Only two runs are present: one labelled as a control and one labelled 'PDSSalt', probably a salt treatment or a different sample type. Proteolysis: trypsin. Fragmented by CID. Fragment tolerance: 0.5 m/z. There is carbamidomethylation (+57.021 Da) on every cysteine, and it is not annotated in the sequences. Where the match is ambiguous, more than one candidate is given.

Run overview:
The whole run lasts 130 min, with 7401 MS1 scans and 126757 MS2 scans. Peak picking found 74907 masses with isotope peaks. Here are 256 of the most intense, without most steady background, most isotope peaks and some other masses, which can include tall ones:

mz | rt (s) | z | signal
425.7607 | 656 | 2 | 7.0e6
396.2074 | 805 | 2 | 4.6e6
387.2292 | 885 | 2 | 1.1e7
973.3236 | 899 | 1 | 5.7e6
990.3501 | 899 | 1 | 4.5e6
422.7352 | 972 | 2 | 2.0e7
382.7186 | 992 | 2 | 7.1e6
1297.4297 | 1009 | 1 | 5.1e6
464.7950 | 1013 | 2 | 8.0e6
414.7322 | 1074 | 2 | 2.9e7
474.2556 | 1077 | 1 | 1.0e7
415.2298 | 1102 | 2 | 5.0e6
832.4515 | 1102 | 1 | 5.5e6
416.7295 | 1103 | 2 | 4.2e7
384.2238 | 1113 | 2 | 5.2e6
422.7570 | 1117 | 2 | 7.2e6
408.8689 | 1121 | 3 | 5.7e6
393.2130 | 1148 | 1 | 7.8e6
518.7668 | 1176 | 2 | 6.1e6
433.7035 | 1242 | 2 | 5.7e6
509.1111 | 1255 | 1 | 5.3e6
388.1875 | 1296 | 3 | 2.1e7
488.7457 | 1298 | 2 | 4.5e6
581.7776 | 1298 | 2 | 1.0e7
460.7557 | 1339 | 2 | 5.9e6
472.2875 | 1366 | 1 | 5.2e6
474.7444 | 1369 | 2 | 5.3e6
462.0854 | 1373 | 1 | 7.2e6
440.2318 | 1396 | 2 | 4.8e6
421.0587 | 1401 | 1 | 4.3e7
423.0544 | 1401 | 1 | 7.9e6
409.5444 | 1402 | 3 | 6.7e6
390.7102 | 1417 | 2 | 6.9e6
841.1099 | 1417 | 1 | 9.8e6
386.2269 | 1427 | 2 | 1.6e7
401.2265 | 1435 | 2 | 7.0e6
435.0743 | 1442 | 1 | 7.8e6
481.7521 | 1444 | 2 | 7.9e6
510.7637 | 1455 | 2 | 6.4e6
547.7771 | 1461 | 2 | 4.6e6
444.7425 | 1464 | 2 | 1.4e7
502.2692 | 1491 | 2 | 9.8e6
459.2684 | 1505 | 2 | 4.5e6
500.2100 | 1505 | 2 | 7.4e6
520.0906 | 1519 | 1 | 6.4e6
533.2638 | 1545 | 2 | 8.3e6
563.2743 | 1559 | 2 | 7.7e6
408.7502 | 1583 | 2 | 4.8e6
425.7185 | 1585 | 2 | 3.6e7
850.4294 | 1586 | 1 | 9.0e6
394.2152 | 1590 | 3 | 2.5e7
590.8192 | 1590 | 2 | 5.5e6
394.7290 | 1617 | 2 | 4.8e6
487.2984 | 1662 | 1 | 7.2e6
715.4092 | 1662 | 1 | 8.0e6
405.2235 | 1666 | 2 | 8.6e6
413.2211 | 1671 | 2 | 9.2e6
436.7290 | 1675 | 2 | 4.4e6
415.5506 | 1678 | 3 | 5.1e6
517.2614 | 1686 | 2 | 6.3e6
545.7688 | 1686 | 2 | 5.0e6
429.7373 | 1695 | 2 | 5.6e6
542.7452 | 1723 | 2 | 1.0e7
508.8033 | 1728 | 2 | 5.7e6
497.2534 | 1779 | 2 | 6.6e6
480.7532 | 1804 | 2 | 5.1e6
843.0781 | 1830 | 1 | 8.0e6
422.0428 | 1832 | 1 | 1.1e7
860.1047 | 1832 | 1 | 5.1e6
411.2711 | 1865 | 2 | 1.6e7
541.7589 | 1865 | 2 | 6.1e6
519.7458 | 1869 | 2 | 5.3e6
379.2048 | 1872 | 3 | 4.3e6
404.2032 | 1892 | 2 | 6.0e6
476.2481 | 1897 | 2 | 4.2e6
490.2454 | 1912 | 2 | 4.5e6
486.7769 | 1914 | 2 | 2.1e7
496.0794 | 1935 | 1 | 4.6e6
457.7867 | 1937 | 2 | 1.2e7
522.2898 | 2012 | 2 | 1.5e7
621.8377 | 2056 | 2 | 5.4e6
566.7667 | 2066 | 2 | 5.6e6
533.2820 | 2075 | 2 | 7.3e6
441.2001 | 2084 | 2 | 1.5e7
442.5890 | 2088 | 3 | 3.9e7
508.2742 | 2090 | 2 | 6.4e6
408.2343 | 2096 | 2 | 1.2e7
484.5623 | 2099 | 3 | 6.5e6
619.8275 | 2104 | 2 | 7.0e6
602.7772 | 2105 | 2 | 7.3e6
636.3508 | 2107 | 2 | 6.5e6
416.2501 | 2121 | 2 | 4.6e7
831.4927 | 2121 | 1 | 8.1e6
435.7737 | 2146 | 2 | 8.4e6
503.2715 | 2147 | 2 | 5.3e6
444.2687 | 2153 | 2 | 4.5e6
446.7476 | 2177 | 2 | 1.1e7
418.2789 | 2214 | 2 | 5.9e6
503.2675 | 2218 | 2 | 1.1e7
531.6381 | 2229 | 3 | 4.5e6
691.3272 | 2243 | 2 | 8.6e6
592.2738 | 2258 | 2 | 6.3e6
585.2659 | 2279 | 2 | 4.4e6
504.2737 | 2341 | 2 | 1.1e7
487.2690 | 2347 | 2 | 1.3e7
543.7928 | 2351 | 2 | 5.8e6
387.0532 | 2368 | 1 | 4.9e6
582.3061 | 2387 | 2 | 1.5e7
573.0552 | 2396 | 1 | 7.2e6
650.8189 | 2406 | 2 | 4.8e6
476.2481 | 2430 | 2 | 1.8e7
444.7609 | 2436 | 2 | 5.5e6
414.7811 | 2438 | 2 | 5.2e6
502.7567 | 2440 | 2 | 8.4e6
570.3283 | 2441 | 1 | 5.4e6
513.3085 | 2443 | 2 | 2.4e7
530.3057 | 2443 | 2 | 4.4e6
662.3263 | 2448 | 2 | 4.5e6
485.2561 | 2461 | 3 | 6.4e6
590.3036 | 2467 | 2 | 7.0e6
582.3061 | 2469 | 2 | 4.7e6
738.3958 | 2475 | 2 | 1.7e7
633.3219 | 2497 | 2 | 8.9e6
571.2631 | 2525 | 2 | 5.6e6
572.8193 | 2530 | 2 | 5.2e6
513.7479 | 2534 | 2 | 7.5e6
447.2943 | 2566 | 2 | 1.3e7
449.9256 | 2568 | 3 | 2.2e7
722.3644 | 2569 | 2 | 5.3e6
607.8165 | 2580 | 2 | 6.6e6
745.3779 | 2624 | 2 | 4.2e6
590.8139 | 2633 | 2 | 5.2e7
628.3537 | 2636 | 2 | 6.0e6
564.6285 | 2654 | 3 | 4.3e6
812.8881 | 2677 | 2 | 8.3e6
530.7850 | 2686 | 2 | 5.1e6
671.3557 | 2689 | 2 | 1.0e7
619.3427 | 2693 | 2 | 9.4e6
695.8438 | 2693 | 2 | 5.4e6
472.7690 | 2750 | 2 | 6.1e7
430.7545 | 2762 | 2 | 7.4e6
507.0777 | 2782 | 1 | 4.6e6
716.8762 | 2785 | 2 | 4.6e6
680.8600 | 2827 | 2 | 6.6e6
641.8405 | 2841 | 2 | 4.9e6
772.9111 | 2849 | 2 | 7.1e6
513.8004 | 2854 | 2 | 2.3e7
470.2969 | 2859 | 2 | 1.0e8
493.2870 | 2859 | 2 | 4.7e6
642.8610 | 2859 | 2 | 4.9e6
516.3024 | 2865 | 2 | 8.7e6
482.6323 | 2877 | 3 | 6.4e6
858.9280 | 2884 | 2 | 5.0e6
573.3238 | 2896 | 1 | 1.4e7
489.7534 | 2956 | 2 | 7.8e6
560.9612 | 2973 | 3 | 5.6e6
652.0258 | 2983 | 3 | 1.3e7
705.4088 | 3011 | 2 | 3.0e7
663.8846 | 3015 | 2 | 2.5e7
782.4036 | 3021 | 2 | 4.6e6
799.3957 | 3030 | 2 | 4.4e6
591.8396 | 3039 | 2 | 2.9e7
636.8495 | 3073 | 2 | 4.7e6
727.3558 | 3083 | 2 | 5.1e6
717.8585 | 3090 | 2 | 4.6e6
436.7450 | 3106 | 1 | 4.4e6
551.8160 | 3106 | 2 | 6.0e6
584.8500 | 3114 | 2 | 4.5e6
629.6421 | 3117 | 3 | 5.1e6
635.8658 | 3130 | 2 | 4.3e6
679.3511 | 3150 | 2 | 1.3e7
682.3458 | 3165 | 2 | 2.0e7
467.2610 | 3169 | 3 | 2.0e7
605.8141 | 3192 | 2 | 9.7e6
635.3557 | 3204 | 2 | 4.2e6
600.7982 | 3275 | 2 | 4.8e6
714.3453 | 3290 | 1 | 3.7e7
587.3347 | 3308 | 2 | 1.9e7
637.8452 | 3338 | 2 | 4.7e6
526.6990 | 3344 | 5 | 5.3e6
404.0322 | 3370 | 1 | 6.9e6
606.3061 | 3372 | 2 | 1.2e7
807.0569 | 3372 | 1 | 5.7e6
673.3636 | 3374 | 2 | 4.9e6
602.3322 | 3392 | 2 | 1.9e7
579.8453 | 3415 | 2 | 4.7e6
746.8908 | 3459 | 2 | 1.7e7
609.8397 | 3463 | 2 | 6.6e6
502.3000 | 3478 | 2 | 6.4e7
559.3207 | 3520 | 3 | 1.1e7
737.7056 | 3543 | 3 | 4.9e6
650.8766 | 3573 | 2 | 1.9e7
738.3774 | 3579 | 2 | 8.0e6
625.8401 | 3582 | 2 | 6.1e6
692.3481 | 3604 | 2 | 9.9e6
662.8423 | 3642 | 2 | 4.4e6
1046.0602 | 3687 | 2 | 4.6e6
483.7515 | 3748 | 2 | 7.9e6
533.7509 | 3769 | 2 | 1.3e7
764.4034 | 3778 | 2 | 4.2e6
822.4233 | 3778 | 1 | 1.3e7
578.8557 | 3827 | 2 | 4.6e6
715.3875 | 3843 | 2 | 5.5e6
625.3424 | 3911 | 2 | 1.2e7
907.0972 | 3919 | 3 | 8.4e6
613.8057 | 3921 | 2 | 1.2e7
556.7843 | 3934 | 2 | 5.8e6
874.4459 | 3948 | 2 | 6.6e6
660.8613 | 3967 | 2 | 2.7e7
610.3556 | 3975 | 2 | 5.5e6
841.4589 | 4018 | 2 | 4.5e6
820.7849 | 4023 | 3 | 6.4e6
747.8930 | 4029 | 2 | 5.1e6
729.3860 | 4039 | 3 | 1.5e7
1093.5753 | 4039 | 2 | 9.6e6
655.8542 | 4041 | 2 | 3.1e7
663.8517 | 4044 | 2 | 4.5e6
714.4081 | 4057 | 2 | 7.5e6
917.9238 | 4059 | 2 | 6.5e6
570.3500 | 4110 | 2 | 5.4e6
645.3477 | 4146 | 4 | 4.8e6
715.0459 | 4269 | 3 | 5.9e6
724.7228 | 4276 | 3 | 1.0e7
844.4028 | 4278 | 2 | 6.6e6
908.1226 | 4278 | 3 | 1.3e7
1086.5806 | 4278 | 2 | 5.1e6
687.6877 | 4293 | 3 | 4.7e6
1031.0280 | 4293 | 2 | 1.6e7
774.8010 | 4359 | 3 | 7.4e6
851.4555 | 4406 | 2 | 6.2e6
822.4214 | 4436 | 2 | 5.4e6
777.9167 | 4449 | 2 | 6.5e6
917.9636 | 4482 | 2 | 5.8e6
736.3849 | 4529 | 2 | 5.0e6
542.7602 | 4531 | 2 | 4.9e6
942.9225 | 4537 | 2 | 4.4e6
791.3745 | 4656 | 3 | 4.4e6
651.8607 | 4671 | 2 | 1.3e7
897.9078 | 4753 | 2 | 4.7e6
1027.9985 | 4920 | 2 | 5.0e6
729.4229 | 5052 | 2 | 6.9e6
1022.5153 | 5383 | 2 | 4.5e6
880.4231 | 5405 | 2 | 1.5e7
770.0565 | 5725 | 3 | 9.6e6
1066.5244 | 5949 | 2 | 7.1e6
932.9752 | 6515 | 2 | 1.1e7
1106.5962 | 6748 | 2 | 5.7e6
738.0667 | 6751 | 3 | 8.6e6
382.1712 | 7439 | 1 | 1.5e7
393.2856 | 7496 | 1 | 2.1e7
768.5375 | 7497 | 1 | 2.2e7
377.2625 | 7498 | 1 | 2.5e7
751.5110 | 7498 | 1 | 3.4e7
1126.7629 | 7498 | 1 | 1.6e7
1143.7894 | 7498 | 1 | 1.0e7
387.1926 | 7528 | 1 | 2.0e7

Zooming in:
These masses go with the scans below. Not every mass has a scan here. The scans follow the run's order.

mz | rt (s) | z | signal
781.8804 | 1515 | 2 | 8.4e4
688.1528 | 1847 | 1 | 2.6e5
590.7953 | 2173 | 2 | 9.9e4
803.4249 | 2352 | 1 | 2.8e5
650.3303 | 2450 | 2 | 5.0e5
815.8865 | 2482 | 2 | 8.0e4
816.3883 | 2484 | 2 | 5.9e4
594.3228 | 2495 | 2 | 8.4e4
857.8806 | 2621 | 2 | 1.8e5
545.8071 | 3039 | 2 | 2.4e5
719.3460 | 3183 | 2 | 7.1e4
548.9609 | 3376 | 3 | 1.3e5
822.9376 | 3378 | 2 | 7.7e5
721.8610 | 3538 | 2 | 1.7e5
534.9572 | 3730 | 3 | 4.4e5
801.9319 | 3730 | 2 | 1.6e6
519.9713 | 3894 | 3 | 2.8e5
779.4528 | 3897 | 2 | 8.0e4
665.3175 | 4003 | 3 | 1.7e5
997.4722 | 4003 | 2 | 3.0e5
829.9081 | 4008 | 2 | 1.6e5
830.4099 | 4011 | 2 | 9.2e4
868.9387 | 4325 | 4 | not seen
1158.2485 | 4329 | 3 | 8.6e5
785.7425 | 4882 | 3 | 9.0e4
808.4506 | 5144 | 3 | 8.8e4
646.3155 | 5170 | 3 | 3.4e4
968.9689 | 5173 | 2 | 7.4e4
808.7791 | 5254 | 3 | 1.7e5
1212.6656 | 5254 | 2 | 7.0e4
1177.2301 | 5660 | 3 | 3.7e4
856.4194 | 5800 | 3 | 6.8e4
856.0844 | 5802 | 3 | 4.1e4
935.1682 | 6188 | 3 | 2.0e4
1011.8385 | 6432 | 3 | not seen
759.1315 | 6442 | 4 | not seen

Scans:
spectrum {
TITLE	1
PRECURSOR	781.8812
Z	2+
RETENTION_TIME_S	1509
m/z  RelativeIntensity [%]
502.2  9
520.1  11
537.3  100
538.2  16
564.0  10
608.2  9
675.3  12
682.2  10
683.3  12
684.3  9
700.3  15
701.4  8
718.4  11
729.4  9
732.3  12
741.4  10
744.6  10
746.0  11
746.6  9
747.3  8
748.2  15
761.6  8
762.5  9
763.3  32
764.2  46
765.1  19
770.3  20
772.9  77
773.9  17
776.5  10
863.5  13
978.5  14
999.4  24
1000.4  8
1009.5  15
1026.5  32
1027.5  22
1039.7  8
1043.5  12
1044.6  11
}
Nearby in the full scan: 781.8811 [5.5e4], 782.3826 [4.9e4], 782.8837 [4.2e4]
Labelled peaks: y5+ (537.3) | y6+ (608.2) | y8+ (776.5) | y9+ (863.5) | y10+ (978.5) | b7+ (700.3) | b11+ (1026.5) | b7-H2O+ (682.2) | precursor-H2O++ (772.9) | y5+ 13C (538.2) | b7+ 13C (701.4) | b11+ 13C (1027.5)
Putative peptide: QQADAADSPAAPPPAR
Assignment confidence: 0.90

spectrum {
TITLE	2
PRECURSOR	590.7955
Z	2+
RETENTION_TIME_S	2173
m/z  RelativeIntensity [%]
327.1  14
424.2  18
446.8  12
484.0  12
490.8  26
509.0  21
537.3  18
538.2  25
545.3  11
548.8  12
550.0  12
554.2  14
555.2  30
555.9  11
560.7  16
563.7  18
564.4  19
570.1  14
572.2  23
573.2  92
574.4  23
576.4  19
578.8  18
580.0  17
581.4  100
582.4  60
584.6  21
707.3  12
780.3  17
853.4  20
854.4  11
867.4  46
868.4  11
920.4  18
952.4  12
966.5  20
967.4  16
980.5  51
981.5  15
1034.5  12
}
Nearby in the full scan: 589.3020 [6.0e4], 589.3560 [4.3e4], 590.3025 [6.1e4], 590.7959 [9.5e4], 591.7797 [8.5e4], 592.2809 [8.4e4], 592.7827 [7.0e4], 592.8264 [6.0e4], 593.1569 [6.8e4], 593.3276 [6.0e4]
Labelled peaks: y3+ (424.2) | y4+ (537.3) | y6+ (780.3) | y7+ (867.4) | y8+ (980.5) | y8++ (490.8) | y9++ (555.2) | b8+ (920.4) | b9+ (1034.5) | precursor-H2O++ (581.4) | y7+ 13C (868.4) | y8+ 13C (981.5)
Putative peptide: AELSDQLYNK
Assignment confidence: 0.99

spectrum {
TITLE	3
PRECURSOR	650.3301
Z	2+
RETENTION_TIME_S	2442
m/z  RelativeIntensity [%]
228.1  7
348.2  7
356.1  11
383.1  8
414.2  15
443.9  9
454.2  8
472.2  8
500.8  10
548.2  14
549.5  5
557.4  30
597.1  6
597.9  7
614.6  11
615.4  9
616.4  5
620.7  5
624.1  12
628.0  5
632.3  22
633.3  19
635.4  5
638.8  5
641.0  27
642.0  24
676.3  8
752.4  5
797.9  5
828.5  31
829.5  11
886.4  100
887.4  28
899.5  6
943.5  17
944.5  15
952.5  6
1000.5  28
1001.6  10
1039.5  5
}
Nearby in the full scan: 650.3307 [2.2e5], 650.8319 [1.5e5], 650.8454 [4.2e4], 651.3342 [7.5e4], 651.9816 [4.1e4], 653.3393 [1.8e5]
Labelled peaks: y4+ (348.2) | y6+ (548.2) | y7+ (676.3) | y9+ (886.4) | y9++ (443.9) | y10+ (1000.5) | y10++ (500.8) | y11++ (557.4) | b4+ (414.2) | b7+ (752.4) | b9+ (952.5) | b10+ (1039.5) | y9+ 13C (887.4) | y10+ 13C (1001.6)
Putative peptide: GELNPLQEASGGK
Assignment confidence: 0.99

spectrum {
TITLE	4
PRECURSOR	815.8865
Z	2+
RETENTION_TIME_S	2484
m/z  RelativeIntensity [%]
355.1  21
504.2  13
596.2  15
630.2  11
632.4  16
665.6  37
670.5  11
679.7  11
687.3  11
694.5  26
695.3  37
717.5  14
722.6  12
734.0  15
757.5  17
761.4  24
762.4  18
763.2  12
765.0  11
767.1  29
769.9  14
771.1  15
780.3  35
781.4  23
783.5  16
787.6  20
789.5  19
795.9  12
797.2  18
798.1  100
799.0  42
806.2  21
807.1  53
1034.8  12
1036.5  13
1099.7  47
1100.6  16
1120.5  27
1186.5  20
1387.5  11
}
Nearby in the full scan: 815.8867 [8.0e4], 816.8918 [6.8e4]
Labelled peaks: y5+ (632.4) | y6+ (761.4) | y9+ (1099.7) | y10+ (1186.5) | y12++ (665.6) | y13+ (1387.5) | y13++ (694.5) | b8+ (757.5) | y4+ or a6+ (504.2) | precursor-H2O++ (807.1) | y9+ 13C (1100.6)
Putative peptide: DQGGSSPQLEQDITR
Assignment confidence: 0.99

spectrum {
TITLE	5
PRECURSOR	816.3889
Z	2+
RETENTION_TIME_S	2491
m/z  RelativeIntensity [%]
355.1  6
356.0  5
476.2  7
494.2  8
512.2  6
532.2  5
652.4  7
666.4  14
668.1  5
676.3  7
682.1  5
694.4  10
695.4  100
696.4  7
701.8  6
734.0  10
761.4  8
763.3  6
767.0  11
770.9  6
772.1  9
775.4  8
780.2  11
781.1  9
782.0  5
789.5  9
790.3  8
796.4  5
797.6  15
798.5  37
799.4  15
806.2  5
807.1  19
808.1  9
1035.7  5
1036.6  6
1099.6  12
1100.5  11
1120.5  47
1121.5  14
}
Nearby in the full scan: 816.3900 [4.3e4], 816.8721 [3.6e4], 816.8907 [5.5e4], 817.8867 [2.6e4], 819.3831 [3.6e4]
Labelled peaks: y6+ (761.4) | y9+ (1099.6) | y13++ (694.4) | b6+ (532.2) | precursor-H2O++ (807.1)
Putative peptide: DQGGSSPQLEQDITR picked at isotope +1
Assignment confidence: 0.45
Other contenders: something unlisted (0.55)

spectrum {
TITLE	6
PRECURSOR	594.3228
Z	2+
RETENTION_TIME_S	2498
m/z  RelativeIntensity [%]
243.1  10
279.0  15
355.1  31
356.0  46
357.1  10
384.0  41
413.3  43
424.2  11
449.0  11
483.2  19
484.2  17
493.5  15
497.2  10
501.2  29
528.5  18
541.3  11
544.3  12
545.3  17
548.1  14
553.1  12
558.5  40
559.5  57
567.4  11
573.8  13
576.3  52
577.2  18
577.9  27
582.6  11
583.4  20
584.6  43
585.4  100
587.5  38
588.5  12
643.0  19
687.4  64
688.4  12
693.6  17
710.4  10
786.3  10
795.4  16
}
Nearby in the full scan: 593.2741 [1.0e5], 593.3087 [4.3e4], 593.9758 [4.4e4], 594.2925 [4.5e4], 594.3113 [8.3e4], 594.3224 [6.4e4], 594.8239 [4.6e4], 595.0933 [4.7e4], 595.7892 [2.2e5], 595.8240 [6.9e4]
Labelled peaks: y5+ (559.5) | y7+ (687.4) | b5+ (501.2) | b4-H2O+ (384.0) | b5-H2O+ (483.2) | b6-NH3+ or y5-H2O+ (541.3) | precursor-H2O++ (585.4) | y7+ 13C (688.4)
Putative peptide: ADNTVGATLIGR
Assignment confidence: 0.90

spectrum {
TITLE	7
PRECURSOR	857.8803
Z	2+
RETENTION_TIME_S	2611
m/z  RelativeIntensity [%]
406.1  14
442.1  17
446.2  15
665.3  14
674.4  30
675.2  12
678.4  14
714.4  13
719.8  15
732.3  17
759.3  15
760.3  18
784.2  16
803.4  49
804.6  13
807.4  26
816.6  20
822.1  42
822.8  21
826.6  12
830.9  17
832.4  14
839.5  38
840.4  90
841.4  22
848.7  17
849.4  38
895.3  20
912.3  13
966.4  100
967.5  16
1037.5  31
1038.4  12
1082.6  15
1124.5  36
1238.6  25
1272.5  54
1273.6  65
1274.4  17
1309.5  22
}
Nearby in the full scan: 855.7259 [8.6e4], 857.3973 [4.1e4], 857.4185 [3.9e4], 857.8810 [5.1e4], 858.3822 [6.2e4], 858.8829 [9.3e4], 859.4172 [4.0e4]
Labelled peaks: y4+ (446.2) | y6+ (674.4) | y7+ (803.4) | y8+ (966.4) | y9+ (1037.5) | y10+ (1124.5) | y11+ (1238.6) | y12+ (1309.5) | y13++ (719.8) | b3+ (406.1) | b6+ (678.4) | b8+ (912.3) | b7-NH3+ (732.3) | b8-NH3+ (895.3) | precursor-H2O++ (848.7) | y6+ 13C (675.2) | y8+ 13C (967.5) | y9+ 13C (1038.4)
Putative peptide: FEEANSAYEDLNQGK
Assignment confidence: 0.99

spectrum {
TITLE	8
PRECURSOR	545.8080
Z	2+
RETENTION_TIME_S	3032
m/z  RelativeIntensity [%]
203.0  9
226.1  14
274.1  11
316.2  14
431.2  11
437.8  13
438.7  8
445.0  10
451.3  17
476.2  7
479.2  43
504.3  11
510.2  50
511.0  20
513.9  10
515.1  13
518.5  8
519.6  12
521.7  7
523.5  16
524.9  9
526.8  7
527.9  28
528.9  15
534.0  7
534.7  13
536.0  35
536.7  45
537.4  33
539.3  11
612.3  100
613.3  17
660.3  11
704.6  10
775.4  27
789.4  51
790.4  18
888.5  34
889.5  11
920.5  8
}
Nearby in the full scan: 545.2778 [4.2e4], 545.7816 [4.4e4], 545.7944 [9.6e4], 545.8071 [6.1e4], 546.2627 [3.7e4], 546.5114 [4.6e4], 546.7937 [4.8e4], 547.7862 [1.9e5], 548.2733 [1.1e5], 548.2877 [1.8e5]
Labelled peaks: y2+ (274.1) | y6+ (612.3) | y7+ (775.4) | y8+ (888.5) | y8++ (445.0) | y9++ (510.2) | b2+ (203.0) | b3+ (316.2) | b4+ (479.2) | a4+ (451.3) | precursor-H2O++ (536.7) | y6+ 13C (613.3) | y8+ 13C (889.5)
Putative peptide: AMLYPGAIVR
Assignment confidence: 0.95

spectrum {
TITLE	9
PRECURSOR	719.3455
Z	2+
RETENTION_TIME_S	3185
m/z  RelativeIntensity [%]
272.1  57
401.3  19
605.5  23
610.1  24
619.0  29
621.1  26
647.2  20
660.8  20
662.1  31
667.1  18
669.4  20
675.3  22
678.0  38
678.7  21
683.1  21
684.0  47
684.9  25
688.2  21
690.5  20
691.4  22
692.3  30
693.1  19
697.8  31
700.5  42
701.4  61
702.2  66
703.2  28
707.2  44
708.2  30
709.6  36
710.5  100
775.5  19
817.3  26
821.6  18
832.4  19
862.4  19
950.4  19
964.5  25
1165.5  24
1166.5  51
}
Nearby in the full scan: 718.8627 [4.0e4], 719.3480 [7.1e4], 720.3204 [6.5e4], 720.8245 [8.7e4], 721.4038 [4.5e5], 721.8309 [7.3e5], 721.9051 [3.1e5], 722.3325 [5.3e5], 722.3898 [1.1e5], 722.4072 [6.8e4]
Labelled peaks: y2+ (272.1) | y3+ (401.3) | y7+ (817.3) | y8+ (964.5) | b6+ (621.1) | b11+ (1166.5) | precursor-H2O++ (710.5)
Putative peptide: LSSADFSDTLEPR
Assignment confidence: 0.99

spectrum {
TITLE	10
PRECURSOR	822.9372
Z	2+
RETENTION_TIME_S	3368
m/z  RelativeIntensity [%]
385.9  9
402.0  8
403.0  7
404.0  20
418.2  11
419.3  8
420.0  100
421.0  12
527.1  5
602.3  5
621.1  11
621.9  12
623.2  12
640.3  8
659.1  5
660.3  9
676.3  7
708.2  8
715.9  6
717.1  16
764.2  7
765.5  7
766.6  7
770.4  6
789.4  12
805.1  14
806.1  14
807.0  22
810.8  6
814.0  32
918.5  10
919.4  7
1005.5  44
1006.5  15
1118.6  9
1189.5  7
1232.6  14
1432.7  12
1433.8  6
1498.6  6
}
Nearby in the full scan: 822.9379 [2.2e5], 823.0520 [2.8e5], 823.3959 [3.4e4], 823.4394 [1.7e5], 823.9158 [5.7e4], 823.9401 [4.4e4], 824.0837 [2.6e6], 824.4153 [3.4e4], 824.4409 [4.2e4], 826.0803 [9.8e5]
Labelled peaks: y4+ (418.2) | y6+ (660.3) | y7+ (789.4) | y8+ (918.5) | y9+ (1005.5) | y10+ (1118.6) | y11+ (1232.6) | y13+ (1432.7) | y13++ (717.1) | y14++ (766.6) | b5+ (527.1) | b6+ (640.3) | b14+ (1498.6) | b6-NH3+ (623.2) | precursor-H2O++ (814.0) | y8+ 13C (919.4) | y9+ 13C (1006.5) | y13+ 13C (1433.8)
Putative peptide: IVAENLSEEEITGLK
Assignment confidence: 0.99

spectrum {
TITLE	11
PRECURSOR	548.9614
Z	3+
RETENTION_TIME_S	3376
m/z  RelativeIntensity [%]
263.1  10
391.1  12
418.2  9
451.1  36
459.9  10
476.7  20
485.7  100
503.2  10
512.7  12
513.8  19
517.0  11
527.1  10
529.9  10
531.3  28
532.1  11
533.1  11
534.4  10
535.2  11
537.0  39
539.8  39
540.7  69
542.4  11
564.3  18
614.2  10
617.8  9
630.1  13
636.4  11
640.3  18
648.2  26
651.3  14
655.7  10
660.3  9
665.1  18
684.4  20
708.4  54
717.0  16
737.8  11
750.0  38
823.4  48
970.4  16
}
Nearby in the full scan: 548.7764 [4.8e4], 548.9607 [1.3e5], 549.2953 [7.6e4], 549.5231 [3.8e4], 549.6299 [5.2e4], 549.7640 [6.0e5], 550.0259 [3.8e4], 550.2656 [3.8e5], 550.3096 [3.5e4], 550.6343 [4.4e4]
The same neutral mass as scan 10, at another charge and at about the same time. The peaks in common include that scan's b5+, b6+, y4+, y6+ and y13++.
Labelled peaks: y4+ (418.2) | y5+ (531.3) | y6+ (660.3) | y8++ (459.9) | y9++ (503.2) | y13++ (717.0) | b5+ (527.1) | b6+ (640.3) | b11++ (614.2) | b12++ (665.1) | b14++ (750.0) | b13-H2O++ (684.4) | y5+ 13C (532.1)
Putative peptide: IVAENLSEEEITGLK
Assignment confidence: 0.99

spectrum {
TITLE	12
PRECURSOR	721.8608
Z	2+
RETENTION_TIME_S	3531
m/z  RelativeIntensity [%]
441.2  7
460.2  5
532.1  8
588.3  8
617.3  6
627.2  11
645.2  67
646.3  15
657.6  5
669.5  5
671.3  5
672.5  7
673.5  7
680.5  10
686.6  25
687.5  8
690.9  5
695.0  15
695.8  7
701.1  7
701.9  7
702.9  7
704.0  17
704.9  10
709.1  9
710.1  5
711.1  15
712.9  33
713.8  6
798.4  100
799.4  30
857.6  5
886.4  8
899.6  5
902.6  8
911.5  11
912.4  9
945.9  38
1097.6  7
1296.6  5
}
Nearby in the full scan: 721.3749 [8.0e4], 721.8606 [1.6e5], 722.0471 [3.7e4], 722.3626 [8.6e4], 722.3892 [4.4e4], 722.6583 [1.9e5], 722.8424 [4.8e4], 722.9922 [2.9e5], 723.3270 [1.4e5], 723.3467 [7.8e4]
Labelled peaks: y4+ (460.2) | y8+ (798.4) | y9+ (911.5) | y10+ (1097.6) | b4+ (532.1) | b5+ (645.2) | b8+ (886.4) | b12+ (1296.6) | b5-H2O+ (627.2) | a5+ (617.3) | precursor-H2O++ (712.9) | b5+ 13C (646.3) | y8+ 13C (799.4)
Putative peptide: DTEWLPGSPEAIK
Assignment confidence: 0.99

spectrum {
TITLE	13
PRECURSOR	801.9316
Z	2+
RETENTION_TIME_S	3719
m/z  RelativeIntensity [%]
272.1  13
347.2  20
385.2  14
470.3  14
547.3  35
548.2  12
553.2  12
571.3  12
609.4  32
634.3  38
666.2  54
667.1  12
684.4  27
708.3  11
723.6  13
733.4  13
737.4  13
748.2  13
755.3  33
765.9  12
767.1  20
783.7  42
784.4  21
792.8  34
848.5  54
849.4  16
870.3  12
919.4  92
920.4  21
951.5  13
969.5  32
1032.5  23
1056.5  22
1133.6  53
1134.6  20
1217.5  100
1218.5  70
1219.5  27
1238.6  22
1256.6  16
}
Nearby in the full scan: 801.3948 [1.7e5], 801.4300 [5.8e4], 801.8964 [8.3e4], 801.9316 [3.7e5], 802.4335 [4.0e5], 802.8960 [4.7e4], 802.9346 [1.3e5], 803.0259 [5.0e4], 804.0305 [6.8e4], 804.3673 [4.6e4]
Labelled peaks: y3+ (347.2) | y5+ (547.3) | y6+ (634.3) | y7+ (733.4) | y8+ (848.5) | y9+ (919.4) | y10+ (1032.5) | y11+ (1133.6) | b5+ (470.3) | b6+ (571.3) | b7+ (684.4) | b8+ (755.3) | b9+ (870.3) | b10+ (969.5) | b11+ (1056.5) | b13+ (1256.6) | b6-H2O+ (553.2) | b8-H2O+ (737.4) | b10-H2O+ (951.5) | b13-H2O+ (1238.6) | precursor-H2O++ (792.8) | y5+ 13C (548.2) | y8+ 13C (849.4) | y9+ 13C (920.4) | y11+ 13C (1134.6)
Putative peptide: AVDAITLADVSTVAEK
Assignment confidence: 0.99

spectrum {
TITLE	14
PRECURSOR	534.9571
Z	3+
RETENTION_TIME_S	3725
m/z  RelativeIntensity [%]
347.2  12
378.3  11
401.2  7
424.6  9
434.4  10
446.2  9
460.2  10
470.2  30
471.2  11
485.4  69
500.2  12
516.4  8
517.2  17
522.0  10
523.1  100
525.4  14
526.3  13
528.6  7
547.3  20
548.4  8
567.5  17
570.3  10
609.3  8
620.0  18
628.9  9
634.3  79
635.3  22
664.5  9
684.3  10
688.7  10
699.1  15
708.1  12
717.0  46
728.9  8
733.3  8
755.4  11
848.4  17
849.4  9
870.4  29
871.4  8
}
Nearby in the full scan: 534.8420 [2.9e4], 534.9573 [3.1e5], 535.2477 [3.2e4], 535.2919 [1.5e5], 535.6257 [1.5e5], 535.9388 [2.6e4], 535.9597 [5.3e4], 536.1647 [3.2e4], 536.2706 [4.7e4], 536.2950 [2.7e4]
Same neutral mass as scan 13, at another charge and at about the same time. Shared peaks include that scan's b7+, b8+, b9+, y3+, y5+, y6+, y7+ and y8+.
Labelled peaks: y3+ (347.2) | y4+ (446.2) | y5+ (547.3) | y6+ (634.3) | y7+ (733.3) | y8+ (848.4) | y8++ (424.6) | y9++ (460.2) | y10++ (517.2) | y11++ (567.5) | y14++ (717.0) | b5+ (470.2) | b7+ (684.3) | b8+ (755.4) | b8++ (378.3) | b9+ (870.4) | b10++ (485.4) | b13++ (628.9) | b14++ (664.5) | b15++ (728.9) | b12-H2O++ (570.3) | b13-H2O++ (620.0) | b5+ 13C (471.2) | y5+ 13C (548.4) | y6+ 13C (635.3) | y8+ 13C (849.4) | b9+ 13C (871.4)
Putative peptide: AVDAITLADVSTVAEK
Assignment confidence: 0.99

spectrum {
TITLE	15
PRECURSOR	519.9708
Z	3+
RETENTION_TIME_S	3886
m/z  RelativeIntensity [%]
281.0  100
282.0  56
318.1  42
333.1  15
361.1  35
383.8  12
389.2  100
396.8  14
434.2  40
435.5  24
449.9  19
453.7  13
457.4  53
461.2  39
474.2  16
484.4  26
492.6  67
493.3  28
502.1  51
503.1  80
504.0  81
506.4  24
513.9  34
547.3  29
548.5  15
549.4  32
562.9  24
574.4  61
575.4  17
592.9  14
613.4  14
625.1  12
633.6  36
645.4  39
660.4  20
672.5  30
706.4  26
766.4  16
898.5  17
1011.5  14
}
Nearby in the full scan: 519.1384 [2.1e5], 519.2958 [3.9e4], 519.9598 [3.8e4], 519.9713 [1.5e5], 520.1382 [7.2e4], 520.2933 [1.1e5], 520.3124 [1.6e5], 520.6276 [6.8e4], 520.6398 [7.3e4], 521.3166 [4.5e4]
Labelled peaks: y4+ (461.2) | y5+ (574.4) | y6+ (645.4) | y7++ (396.8) | y8++ (453.7) | y9++ (503.1) | y12++ (672.5) | b7+ (766.4) | b7++ (383.8) | b8++ (457.4) | b9++ (492.6) | b10++ (549.4) | b11++ (592.9) | b13++ (706.4) | precursor-H2O+++ (513.9) | y5+ 13C (575.4)
Putative peptide: DVKPIVNFALSQVK
Assignment confidence: 0.99

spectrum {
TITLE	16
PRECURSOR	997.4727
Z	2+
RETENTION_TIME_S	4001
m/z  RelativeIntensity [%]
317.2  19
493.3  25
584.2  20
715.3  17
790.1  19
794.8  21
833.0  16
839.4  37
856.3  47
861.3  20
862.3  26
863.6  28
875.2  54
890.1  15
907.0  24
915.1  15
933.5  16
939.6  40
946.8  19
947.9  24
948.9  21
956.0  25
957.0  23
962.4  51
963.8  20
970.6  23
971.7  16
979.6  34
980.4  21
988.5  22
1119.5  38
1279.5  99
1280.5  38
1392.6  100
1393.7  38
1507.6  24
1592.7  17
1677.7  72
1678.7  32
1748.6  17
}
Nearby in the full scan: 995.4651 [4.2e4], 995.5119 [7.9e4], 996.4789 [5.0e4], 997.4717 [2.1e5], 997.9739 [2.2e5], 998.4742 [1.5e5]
Labelled peaks: y3+ (317.2) | y10+ (1119.5) | y11+ (1279.5) | y12+ (1392.6) | y14+ (1592.7) | y16++ (933.5) | y17++ (962.4) | b7+ (715.3) | b8+ (875.2) | b13+ (1507.6) | b15+ (1677.7) | b16+ (1748.6) | b6-H2O+ (584.2) | precursor-H2O++ (988.5) | y11+ 13C (1280.5) | y12+ 13C (1393.7) | b15+ 13C (1678.7)
Putative peptide: AGCLSILCEDEMQAVAVK
Assignment confidence: 0.99

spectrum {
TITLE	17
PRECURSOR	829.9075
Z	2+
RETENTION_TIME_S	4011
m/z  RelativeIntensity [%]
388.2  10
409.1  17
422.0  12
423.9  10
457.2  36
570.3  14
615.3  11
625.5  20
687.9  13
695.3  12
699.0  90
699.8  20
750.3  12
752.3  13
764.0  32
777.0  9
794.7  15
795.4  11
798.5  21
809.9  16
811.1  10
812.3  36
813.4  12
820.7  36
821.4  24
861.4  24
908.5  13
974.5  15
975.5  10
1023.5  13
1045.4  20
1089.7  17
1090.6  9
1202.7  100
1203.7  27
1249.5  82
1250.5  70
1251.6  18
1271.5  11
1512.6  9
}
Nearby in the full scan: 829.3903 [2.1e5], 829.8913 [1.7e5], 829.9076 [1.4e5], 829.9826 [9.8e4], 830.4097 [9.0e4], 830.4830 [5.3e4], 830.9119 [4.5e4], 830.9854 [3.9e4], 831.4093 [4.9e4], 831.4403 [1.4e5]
Labelled peaks: y3+ (388.2) | y5+ (615.3) | y7+ (861.4) | y8+ (974.5) | y9+ (1045.4) | y13++ (794.7) | b7+ (798.5) | b11+ (1271.5) | b13+ (1512.6) | precursor-H2O++ (820.7) | y8+ 13C (975.5)
Putative peptide: AYTDYALDMNLIQK
Assignment confidence: 0.99

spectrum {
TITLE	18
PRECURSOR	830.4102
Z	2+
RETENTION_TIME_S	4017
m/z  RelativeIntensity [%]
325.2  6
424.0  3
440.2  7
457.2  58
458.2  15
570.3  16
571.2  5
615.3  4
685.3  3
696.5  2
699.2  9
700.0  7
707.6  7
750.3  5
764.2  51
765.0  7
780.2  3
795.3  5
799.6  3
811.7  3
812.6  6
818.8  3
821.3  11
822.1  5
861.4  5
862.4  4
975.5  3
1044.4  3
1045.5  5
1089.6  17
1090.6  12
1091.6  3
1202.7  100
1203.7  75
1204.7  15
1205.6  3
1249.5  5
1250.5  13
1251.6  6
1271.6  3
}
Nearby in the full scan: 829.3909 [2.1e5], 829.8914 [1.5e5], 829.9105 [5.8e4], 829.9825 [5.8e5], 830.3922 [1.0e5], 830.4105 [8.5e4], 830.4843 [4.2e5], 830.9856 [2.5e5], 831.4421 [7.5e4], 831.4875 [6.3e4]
Labelled peaks: y5+ (615.3) | y7+ (861.4) | y9+ (1045.5) | b6+ (685.3) | b9+ (1044.4) | b11+ (1271.6) | b7-H2O+ (780.2)
Putative peptide: AYTDYALDMNLIQK picked at isotope +1
Assignment confidence: 0.65
Other contenders: something unlisted (0.35)

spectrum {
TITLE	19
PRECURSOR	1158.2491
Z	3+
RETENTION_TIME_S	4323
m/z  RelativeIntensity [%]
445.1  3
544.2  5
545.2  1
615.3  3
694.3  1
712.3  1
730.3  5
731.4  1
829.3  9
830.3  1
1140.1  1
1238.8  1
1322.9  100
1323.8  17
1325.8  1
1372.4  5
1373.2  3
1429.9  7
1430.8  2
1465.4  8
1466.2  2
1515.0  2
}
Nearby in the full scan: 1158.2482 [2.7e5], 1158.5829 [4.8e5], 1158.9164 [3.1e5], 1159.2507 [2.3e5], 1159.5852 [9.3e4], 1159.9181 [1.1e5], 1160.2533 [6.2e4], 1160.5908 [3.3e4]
Labelled peaks: y29++ (1372.4) | y30++ (1429.9) | y31++ (1465.4) | y32++ (1515.0) | b4+ (445.1) | b5+ (544.2) | b6+ (615.3) | b7+ (730.3) | b8+ (829.3) | y28++ or b27++ (1322.9) | b5+ 13C (545.2) | b7+ 13C (731.4) | b8+ 13C (830.3)
Putative peptide: [Acetyl]-STDVVADVPAPEVAAAADPVVETTAEPAAGDAKPAK
Assignment confidence: 0.60
Other contenders: something unlisted (0.40)

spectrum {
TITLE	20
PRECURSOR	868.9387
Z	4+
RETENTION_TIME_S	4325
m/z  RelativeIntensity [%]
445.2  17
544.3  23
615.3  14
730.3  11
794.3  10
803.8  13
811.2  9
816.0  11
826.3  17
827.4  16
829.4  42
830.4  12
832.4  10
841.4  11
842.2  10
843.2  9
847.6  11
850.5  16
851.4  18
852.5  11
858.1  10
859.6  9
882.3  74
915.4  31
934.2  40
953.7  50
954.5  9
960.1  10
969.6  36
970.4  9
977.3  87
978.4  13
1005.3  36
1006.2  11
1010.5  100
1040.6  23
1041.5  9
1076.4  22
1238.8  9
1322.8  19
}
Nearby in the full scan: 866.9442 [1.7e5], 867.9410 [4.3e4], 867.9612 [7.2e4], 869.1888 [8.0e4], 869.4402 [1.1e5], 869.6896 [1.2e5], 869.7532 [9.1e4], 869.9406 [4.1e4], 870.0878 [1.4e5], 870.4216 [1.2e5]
Labelled peaks: y19++ (934.2) | y20++ (969.6) | y21++ (1005.3) | y22++ (1040.6) | y26++ (1238.8) | y26+++ (826.3) | y28++ (1322.8) | y28+++ (882.3) | y29+++ (915.4) | y30+++ (953.7) | y31+++ (977.3) | y32+++ (1010.5) | b4+ (445.2) | b5+ (544.3) | b6+ (615.3) | b7+ (730.3) | b8+ (829.4) | b11-H2O+ or y23++ (1076.4) | b8+ 13C (830.4)
Putative peptide: [Acetyl]-STDVVADVPAPEVAAAADPVVETTAEPAAGDAKPAK
Assignment confidence: 0.90

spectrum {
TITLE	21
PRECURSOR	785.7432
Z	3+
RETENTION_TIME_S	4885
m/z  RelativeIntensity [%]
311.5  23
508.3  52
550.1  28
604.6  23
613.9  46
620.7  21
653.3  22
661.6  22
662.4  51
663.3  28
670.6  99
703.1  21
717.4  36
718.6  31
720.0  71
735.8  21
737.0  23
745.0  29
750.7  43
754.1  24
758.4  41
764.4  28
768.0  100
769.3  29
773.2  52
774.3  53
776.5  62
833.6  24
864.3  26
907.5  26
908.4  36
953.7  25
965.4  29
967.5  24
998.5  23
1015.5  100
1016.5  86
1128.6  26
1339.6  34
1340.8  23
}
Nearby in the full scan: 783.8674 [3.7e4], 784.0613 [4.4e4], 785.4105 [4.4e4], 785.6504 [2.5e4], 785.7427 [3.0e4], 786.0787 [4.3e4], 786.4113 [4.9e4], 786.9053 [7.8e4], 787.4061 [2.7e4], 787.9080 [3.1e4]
Labelled peaks: y7+ (717.4) | y10+ (1015.5) | y10++ (508.3) | y11+ (1128.6) | y13++ (703.1) | b10++ (613.9) | b11+ (1339.6) | b11++ (670.6) | b12++ (718.6) | y10-NH3+ (998.5) | b11-H2O++ (661.6) | b11+ 13C (1340.8)
Putative peptide: DHDLVLEQYLLPNSPGIAGFR picked at isotope +1
Assignment confidence: 0.90

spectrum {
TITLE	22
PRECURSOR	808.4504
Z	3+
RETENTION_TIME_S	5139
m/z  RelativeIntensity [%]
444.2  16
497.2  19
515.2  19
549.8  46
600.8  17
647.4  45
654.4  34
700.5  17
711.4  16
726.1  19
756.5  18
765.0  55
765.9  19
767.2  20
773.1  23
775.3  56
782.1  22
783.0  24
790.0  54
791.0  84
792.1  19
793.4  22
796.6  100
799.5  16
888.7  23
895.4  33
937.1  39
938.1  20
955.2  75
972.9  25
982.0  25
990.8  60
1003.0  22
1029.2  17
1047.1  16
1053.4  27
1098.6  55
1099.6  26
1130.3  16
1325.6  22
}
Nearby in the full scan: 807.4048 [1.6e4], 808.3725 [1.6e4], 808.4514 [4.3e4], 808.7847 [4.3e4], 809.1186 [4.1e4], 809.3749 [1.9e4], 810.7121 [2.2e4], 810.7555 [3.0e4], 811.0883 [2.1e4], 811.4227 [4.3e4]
Labelled peaks: y7+ (647.4) | y8+ (775.3) | y11+ (1098.6) | y11++ (549.8) | y12++ (600.8) | y14++ (700.5) | y15++ (765.0) | y19++ (955.2) | y20++ (990.8) | y21++ (1047.1) | b5+ (444.2) | b6+ (515.2) | b8+ (711.4) | b10+ (895.4) | b14+ (1325.6) | b21++ (1003.0) | b22++ (1053.4) | b6-H2O+ (497.2) | b14-H2O++ (654.4) | b20-H2O++ (937.1) | b24-H2O++ (1130.3) | y20-NH3++ or y20-H2O++ (982.0) | y11+ 13C (1099.6)
Putative peptide: GDGTLAPVAIELSTPLLQGGLTTAK
Assignment confidence: 0.99

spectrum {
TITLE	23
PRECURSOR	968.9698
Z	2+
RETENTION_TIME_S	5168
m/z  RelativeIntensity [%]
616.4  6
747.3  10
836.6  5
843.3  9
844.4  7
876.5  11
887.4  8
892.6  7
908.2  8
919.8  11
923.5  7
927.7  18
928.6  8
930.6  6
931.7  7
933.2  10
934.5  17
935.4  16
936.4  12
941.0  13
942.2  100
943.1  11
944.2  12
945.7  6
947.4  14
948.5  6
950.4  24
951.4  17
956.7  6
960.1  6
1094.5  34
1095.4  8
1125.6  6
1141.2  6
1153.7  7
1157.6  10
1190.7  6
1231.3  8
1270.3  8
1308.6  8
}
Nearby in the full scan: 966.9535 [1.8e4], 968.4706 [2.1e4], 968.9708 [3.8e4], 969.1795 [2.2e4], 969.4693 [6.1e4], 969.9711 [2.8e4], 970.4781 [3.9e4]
Labelled peaks: y5+ (616.4) | y6+ (747.3) | y7+ (876.5) | y8+ (947.4) | y9+ (1094.5) | y11+ (1308.6) | b8+ (843.3) | precursor-H2O++ (960.1) | y8+ 13C (948.5) | y9+ 13C (1095.4)
Putative peptide: VLDGDETIFAEMAQELR
Assignment confidence: 0.90

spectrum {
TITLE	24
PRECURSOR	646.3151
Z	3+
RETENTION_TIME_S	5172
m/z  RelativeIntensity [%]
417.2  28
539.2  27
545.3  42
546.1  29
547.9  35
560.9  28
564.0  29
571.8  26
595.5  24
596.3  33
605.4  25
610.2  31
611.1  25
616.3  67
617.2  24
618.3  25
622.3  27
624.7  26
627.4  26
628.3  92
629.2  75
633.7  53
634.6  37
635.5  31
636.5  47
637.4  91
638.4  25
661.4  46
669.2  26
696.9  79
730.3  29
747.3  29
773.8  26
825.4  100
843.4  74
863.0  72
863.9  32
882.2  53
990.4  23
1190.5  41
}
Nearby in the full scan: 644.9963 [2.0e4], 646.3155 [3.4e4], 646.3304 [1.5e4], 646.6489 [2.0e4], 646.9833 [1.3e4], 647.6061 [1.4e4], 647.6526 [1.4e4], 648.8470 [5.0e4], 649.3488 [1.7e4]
Same neutral mass as scan 23, at another charge and at about the same time. Shared peaks include that scan's b8+, y5+ and y6+.
Labelled peaks: y3+ (417.2) | y4+ (545.3) | y5+ (616.3) | y6+ (747.3) | y9++ (547.9) | y15++ (863.0) | b7+ (730.3) | b8+ (843.4) | b9+ (990.4) | b11+ (1190.5) | b12++ (661.4) | b13++ (696.9) | b15++ (825.4) | b16++ (882.2) | y10-H2O++ or b11++ (595.5) | y5+ 13C (617.2)
Putative peptide: VLDGDETIFAEMAQELR
Assignment confidence: 0.99

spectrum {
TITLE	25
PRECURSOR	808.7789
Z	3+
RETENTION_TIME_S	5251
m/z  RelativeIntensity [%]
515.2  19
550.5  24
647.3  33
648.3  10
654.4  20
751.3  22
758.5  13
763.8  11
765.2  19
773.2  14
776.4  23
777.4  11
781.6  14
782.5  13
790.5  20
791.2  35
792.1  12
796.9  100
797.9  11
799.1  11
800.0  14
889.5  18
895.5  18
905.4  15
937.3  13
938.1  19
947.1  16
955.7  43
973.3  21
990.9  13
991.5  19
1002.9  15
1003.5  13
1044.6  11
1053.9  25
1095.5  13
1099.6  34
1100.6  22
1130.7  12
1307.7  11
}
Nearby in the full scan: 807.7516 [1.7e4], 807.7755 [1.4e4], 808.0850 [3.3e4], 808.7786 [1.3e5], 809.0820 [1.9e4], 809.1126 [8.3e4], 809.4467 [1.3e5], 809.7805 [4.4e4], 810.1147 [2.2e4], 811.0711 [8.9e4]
Labelled peaks: y7+ (647.3) | y8+ (776.4) | y9+ (889.5) | y11+ (1099.6) | y11++ (550.5) | y19++ (955.7) | y20++ (991.5) | b6+ (515.2) | b10+ (895.5) | b21++ (1002.9) | b22++ (1053.9) | b14-H2O+ (1307.7) | b14-H2O++ (654.4) | b22-H2O++ (1044.6) | b24-H2O++ (1130.7) | y7+ 13C (648.3) | y8+ 13C (777.4) | y11+ 13C (1100.6)
Putative peptide: GDGTLAPVAIELSTPLLEGGLTTAK
Assignment confidence: 0.90

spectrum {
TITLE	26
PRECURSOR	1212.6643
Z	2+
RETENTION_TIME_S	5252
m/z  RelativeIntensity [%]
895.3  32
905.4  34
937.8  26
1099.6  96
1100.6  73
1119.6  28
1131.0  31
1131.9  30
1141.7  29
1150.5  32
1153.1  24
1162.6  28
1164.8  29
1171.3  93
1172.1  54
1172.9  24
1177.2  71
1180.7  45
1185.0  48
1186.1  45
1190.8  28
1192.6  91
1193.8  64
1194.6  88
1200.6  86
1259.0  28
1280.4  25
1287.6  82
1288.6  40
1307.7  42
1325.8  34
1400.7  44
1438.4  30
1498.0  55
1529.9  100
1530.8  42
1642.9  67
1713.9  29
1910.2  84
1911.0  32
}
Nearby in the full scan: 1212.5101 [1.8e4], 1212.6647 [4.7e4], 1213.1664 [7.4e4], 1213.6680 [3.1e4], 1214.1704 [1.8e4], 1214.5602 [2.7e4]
Labelled peaks: y11+ (1099.6) | y12+ (1200.6) | y13+ (1287.6) | y14+ (1400.7) | y15+ (1529.9) | y16+ (1642.9) | y17+ (1713.9) | y19+ (1910.2) | b14+ (1325.8) | b12-H2O+ (1119.6) | b14-H2O+ (1307.7) | y11+ 13C (1100.6) | y13+ 13C (1288.6) | y15+ 13C (1530.8) | y19+ 13C (1911.0)
Putative peptide: GDGTLAPVAIELSTPLLEGGLTTAK
Assignment confidence: 0.90

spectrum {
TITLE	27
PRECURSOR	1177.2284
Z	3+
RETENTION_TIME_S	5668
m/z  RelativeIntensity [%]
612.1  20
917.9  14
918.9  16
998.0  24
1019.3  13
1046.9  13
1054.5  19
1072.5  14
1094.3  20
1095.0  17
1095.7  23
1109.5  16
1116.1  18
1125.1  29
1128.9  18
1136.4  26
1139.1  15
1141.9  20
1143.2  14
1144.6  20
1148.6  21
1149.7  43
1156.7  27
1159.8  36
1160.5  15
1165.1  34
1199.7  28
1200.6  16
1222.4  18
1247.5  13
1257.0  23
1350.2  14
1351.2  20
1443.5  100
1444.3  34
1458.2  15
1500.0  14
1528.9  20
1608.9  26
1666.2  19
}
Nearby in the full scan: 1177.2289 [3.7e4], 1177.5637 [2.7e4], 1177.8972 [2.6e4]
Labelled peaks: y12+ (1222.4) | y12++ (612.1) | y18++ (917.9) | y23++ (1199.7) | y26++ (1350.2) | y28++ (1443.5) | y29++ (1500.0)
Putative peptide: AIECGIDASTIASYIESFSYGAPPHGGFGVGLER picked at isotope +1
Assignment confidence: 0.60
Other contenders: something unlisted (0.40)

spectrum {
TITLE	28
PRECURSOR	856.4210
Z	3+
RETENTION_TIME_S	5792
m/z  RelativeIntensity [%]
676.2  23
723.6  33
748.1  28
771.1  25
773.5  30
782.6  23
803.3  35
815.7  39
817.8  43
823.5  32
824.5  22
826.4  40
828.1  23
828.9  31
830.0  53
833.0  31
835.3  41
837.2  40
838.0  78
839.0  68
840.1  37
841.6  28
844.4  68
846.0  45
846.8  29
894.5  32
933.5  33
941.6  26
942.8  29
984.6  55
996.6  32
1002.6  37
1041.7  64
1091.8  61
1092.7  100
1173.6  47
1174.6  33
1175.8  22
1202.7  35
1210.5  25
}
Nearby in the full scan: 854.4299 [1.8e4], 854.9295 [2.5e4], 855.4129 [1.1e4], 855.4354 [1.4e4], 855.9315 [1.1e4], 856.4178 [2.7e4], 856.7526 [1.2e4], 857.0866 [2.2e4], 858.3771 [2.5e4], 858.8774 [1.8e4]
Labelled peaks: y6+ (676.2) | y7+ (823.5) | y8+ (894.5) | y13++ (748.1) | y16++ (933.5) | y18++ (1041.7) | y20++ (1173.6) | b14++ (837.2) | b17++ (1002.6) | b21++ (1210.5) | b14-H2O++ (828.1)
Putative peptide: YGYTDTLEEPKEFVAFLMDGLK picked at isotope +1
Assignment confidence: 0.90

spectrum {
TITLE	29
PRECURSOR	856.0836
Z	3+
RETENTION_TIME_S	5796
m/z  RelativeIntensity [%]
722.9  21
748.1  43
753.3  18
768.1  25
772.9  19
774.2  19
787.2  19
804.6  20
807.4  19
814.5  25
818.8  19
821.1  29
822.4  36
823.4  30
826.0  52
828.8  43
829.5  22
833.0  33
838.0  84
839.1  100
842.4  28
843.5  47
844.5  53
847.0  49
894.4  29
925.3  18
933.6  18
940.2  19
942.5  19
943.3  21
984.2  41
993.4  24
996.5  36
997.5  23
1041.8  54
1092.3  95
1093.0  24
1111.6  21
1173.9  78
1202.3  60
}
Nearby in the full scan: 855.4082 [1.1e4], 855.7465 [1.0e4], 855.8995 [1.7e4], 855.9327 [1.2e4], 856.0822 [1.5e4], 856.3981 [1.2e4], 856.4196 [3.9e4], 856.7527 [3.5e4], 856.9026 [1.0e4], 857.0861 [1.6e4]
Labelled peaks: y8+ (894.4) | y13++ (748.1) | y16++ (933.6) | y17++ (984.2) | y18++ (1041.8) | y19++ (1092.3) | y20++ (1173.9) | y21++ (1202.3) | b7+ (814.5) | b8+ (943.3) | b13++ (787.2) | y9+ or b17-H2O++ (993.4)
Putative peptide: YGYTDTLEEPKEFVAFLMDGLK
Assignment confidence: 0.99

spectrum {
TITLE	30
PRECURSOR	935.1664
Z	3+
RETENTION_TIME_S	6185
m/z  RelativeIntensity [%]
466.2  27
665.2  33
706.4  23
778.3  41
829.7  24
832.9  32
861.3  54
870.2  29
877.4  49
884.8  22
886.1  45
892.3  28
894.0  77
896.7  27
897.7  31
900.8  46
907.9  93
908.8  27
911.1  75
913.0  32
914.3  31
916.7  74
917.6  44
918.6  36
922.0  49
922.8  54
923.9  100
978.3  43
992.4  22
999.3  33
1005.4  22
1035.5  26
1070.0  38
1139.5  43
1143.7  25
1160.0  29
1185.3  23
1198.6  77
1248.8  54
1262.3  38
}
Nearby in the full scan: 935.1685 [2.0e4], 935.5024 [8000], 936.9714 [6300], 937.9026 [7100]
Labelled peaks: y7+ (665.2) | y8+ (778.3) | y9+ (877.4) | y10+ (992.4) | y11+ (1139.5) | y19++ (978.3) | b5+ (466.2) | b17++ (832.9) | y23-H2O++ (1160.0) | b25-H2O++ (1248.8) | y21++ or b21++ (1070.0)
Putative peptide: IAPAIPTIADVVTSSNLFDVLSSTTGGR picked at isotope +1
Assignment confidence: 0.75
Other contenders: IAPAIPTIADVVTSSN[Deamidated]LFDVLSSTTGGR (0.15)
Either deamidation, or the instrument picked a heavier isotope.

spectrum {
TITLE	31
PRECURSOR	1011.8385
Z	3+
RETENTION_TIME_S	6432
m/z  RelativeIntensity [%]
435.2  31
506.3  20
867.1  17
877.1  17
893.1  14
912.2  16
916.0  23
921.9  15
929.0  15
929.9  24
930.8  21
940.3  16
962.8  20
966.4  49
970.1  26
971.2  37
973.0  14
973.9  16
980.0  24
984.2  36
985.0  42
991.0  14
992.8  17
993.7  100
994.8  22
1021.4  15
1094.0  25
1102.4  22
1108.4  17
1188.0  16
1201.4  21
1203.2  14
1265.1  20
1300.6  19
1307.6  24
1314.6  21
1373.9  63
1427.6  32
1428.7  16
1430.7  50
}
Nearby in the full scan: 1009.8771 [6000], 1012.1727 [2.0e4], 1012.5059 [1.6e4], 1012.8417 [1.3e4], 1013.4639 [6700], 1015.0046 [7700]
Labelled peaks: y3+ (435.2) | y4+ (506.3) | y9+ (1021.4) | y13+ (1307.6) | y19++ (966.4) | b10+ (1102.4) | b11+ (1201.4) | b12+ (1314.6) | b13+ (1427.6) | b25++ (1265.1) | b26++ (1300.6) | b27++ (1373.9) | b28++ (1430.7) | b13+ 13C (1428.7)
Putative peptide: FVDDPQTEGIVLIGEIGGTAEEDAAAFIR
Assignment confidence: 0.90

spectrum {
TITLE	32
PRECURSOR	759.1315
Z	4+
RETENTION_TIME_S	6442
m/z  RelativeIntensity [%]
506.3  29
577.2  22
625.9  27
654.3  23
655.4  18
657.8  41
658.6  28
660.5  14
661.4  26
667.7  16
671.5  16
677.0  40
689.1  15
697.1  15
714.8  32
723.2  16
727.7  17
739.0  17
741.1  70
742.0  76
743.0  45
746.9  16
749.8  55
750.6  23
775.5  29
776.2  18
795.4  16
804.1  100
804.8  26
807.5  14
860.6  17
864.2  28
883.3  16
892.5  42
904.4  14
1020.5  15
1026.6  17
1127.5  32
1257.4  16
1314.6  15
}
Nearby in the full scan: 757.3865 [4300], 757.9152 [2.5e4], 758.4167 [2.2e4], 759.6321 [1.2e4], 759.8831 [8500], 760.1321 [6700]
Labelled peaks: y4+ (506.3) | y5+ (577.2) | y8+ (892.5) | y12++ (625.9) | y13++ (654.3) | y15++ (775.5) | y16++ (804.1) | y17++ (860.6) | b12+ (1314.6) | b12++ (657.8) | b15++ (807.5) | b16++ (864.2) | a8+ (904.4)
Putative peptide: FVDDPQTEGIVLIGEIGGTAEEDAAAFIR
Assignment confidence: 0.90

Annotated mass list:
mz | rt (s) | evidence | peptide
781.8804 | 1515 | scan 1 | QQADAADSPAAPPPAR
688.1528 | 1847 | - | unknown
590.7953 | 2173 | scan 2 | AELSDQLYNK
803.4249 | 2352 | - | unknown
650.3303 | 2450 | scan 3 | GELNPLQEASGGK
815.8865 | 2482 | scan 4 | DQGGSSPQLEQDITR
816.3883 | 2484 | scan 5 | DQGGSSPQLEQDITR picked at isotope +1 (only a guess)
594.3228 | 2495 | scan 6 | ADNTVGATLIGR
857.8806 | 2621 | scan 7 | FEEANSAYEDLNQGK
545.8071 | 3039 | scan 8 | AMLYPGAIVR
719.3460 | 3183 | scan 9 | LSSADFSDTLEPR
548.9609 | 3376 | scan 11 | IVAENLSEEEITGLK
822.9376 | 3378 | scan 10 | IVAENLSEEEITGLK
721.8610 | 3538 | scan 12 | DTEWLPGSPEAIK
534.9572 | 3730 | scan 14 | AVDAITLADVSTVAEK
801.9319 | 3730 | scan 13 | AVDAITLADVSTVAEK
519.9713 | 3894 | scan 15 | DVKPIVNFALSQVK
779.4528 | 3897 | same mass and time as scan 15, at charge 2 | DVKPIVNFALSQVK
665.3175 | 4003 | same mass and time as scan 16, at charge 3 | AGCLSILCEDEMQAVAVK
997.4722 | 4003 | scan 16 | AGCLSILCEDEMQAVAVK
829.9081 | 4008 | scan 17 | AYTDYALDMNLIQK
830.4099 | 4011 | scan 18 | AYTDYALDMNLIQK picked at isotope +1 (uncertain)
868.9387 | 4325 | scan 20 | [Acetyl]-STDVVADVPAPEVAAAADPVVETTAEPAAGDAKPAK
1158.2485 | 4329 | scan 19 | [Acetyl]-STDVVADVPAPEVAAAADPVVETTAEPAAGDAKPAK (uncertain)
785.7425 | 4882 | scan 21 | DHDLVLEQYLLPNSPGIAGFR picked at isotope +1
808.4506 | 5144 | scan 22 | GDGTLAPVAIELSTPLLQGGLTTAK
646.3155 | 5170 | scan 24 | VLDGDETIFAEMAQELR
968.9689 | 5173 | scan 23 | VLDGDETIFAEMAQELR
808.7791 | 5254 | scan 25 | GDGTLAPVAIELSTPLLEGGLTTAK
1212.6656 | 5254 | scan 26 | GDGTLAPVAIELSTPLLEGGLTTAK
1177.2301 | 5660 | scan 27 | AIECGIDASTIASYIESFSYGAPPHGGFGVGLER picked at isotope +1 (uncertain)
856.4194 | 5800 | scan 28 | YGYTDTLEEPKEFVAFLMDGLK picked at isotope +1
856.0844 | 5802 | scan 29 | YGYTDTLEEPKEFVAFLMDGLK
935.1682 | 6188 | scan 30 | IAPAIPTIADVVTSSNLFDVLSSTTGGR picked at isotope +1 (uncertain)
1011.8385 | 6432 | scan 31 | FVDDPQTEGIVLIGEIGGTAEEDAAAFIR
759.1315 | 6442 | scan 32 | FVDDPQTEGIVLIGEIGGTAEEDAAAFIR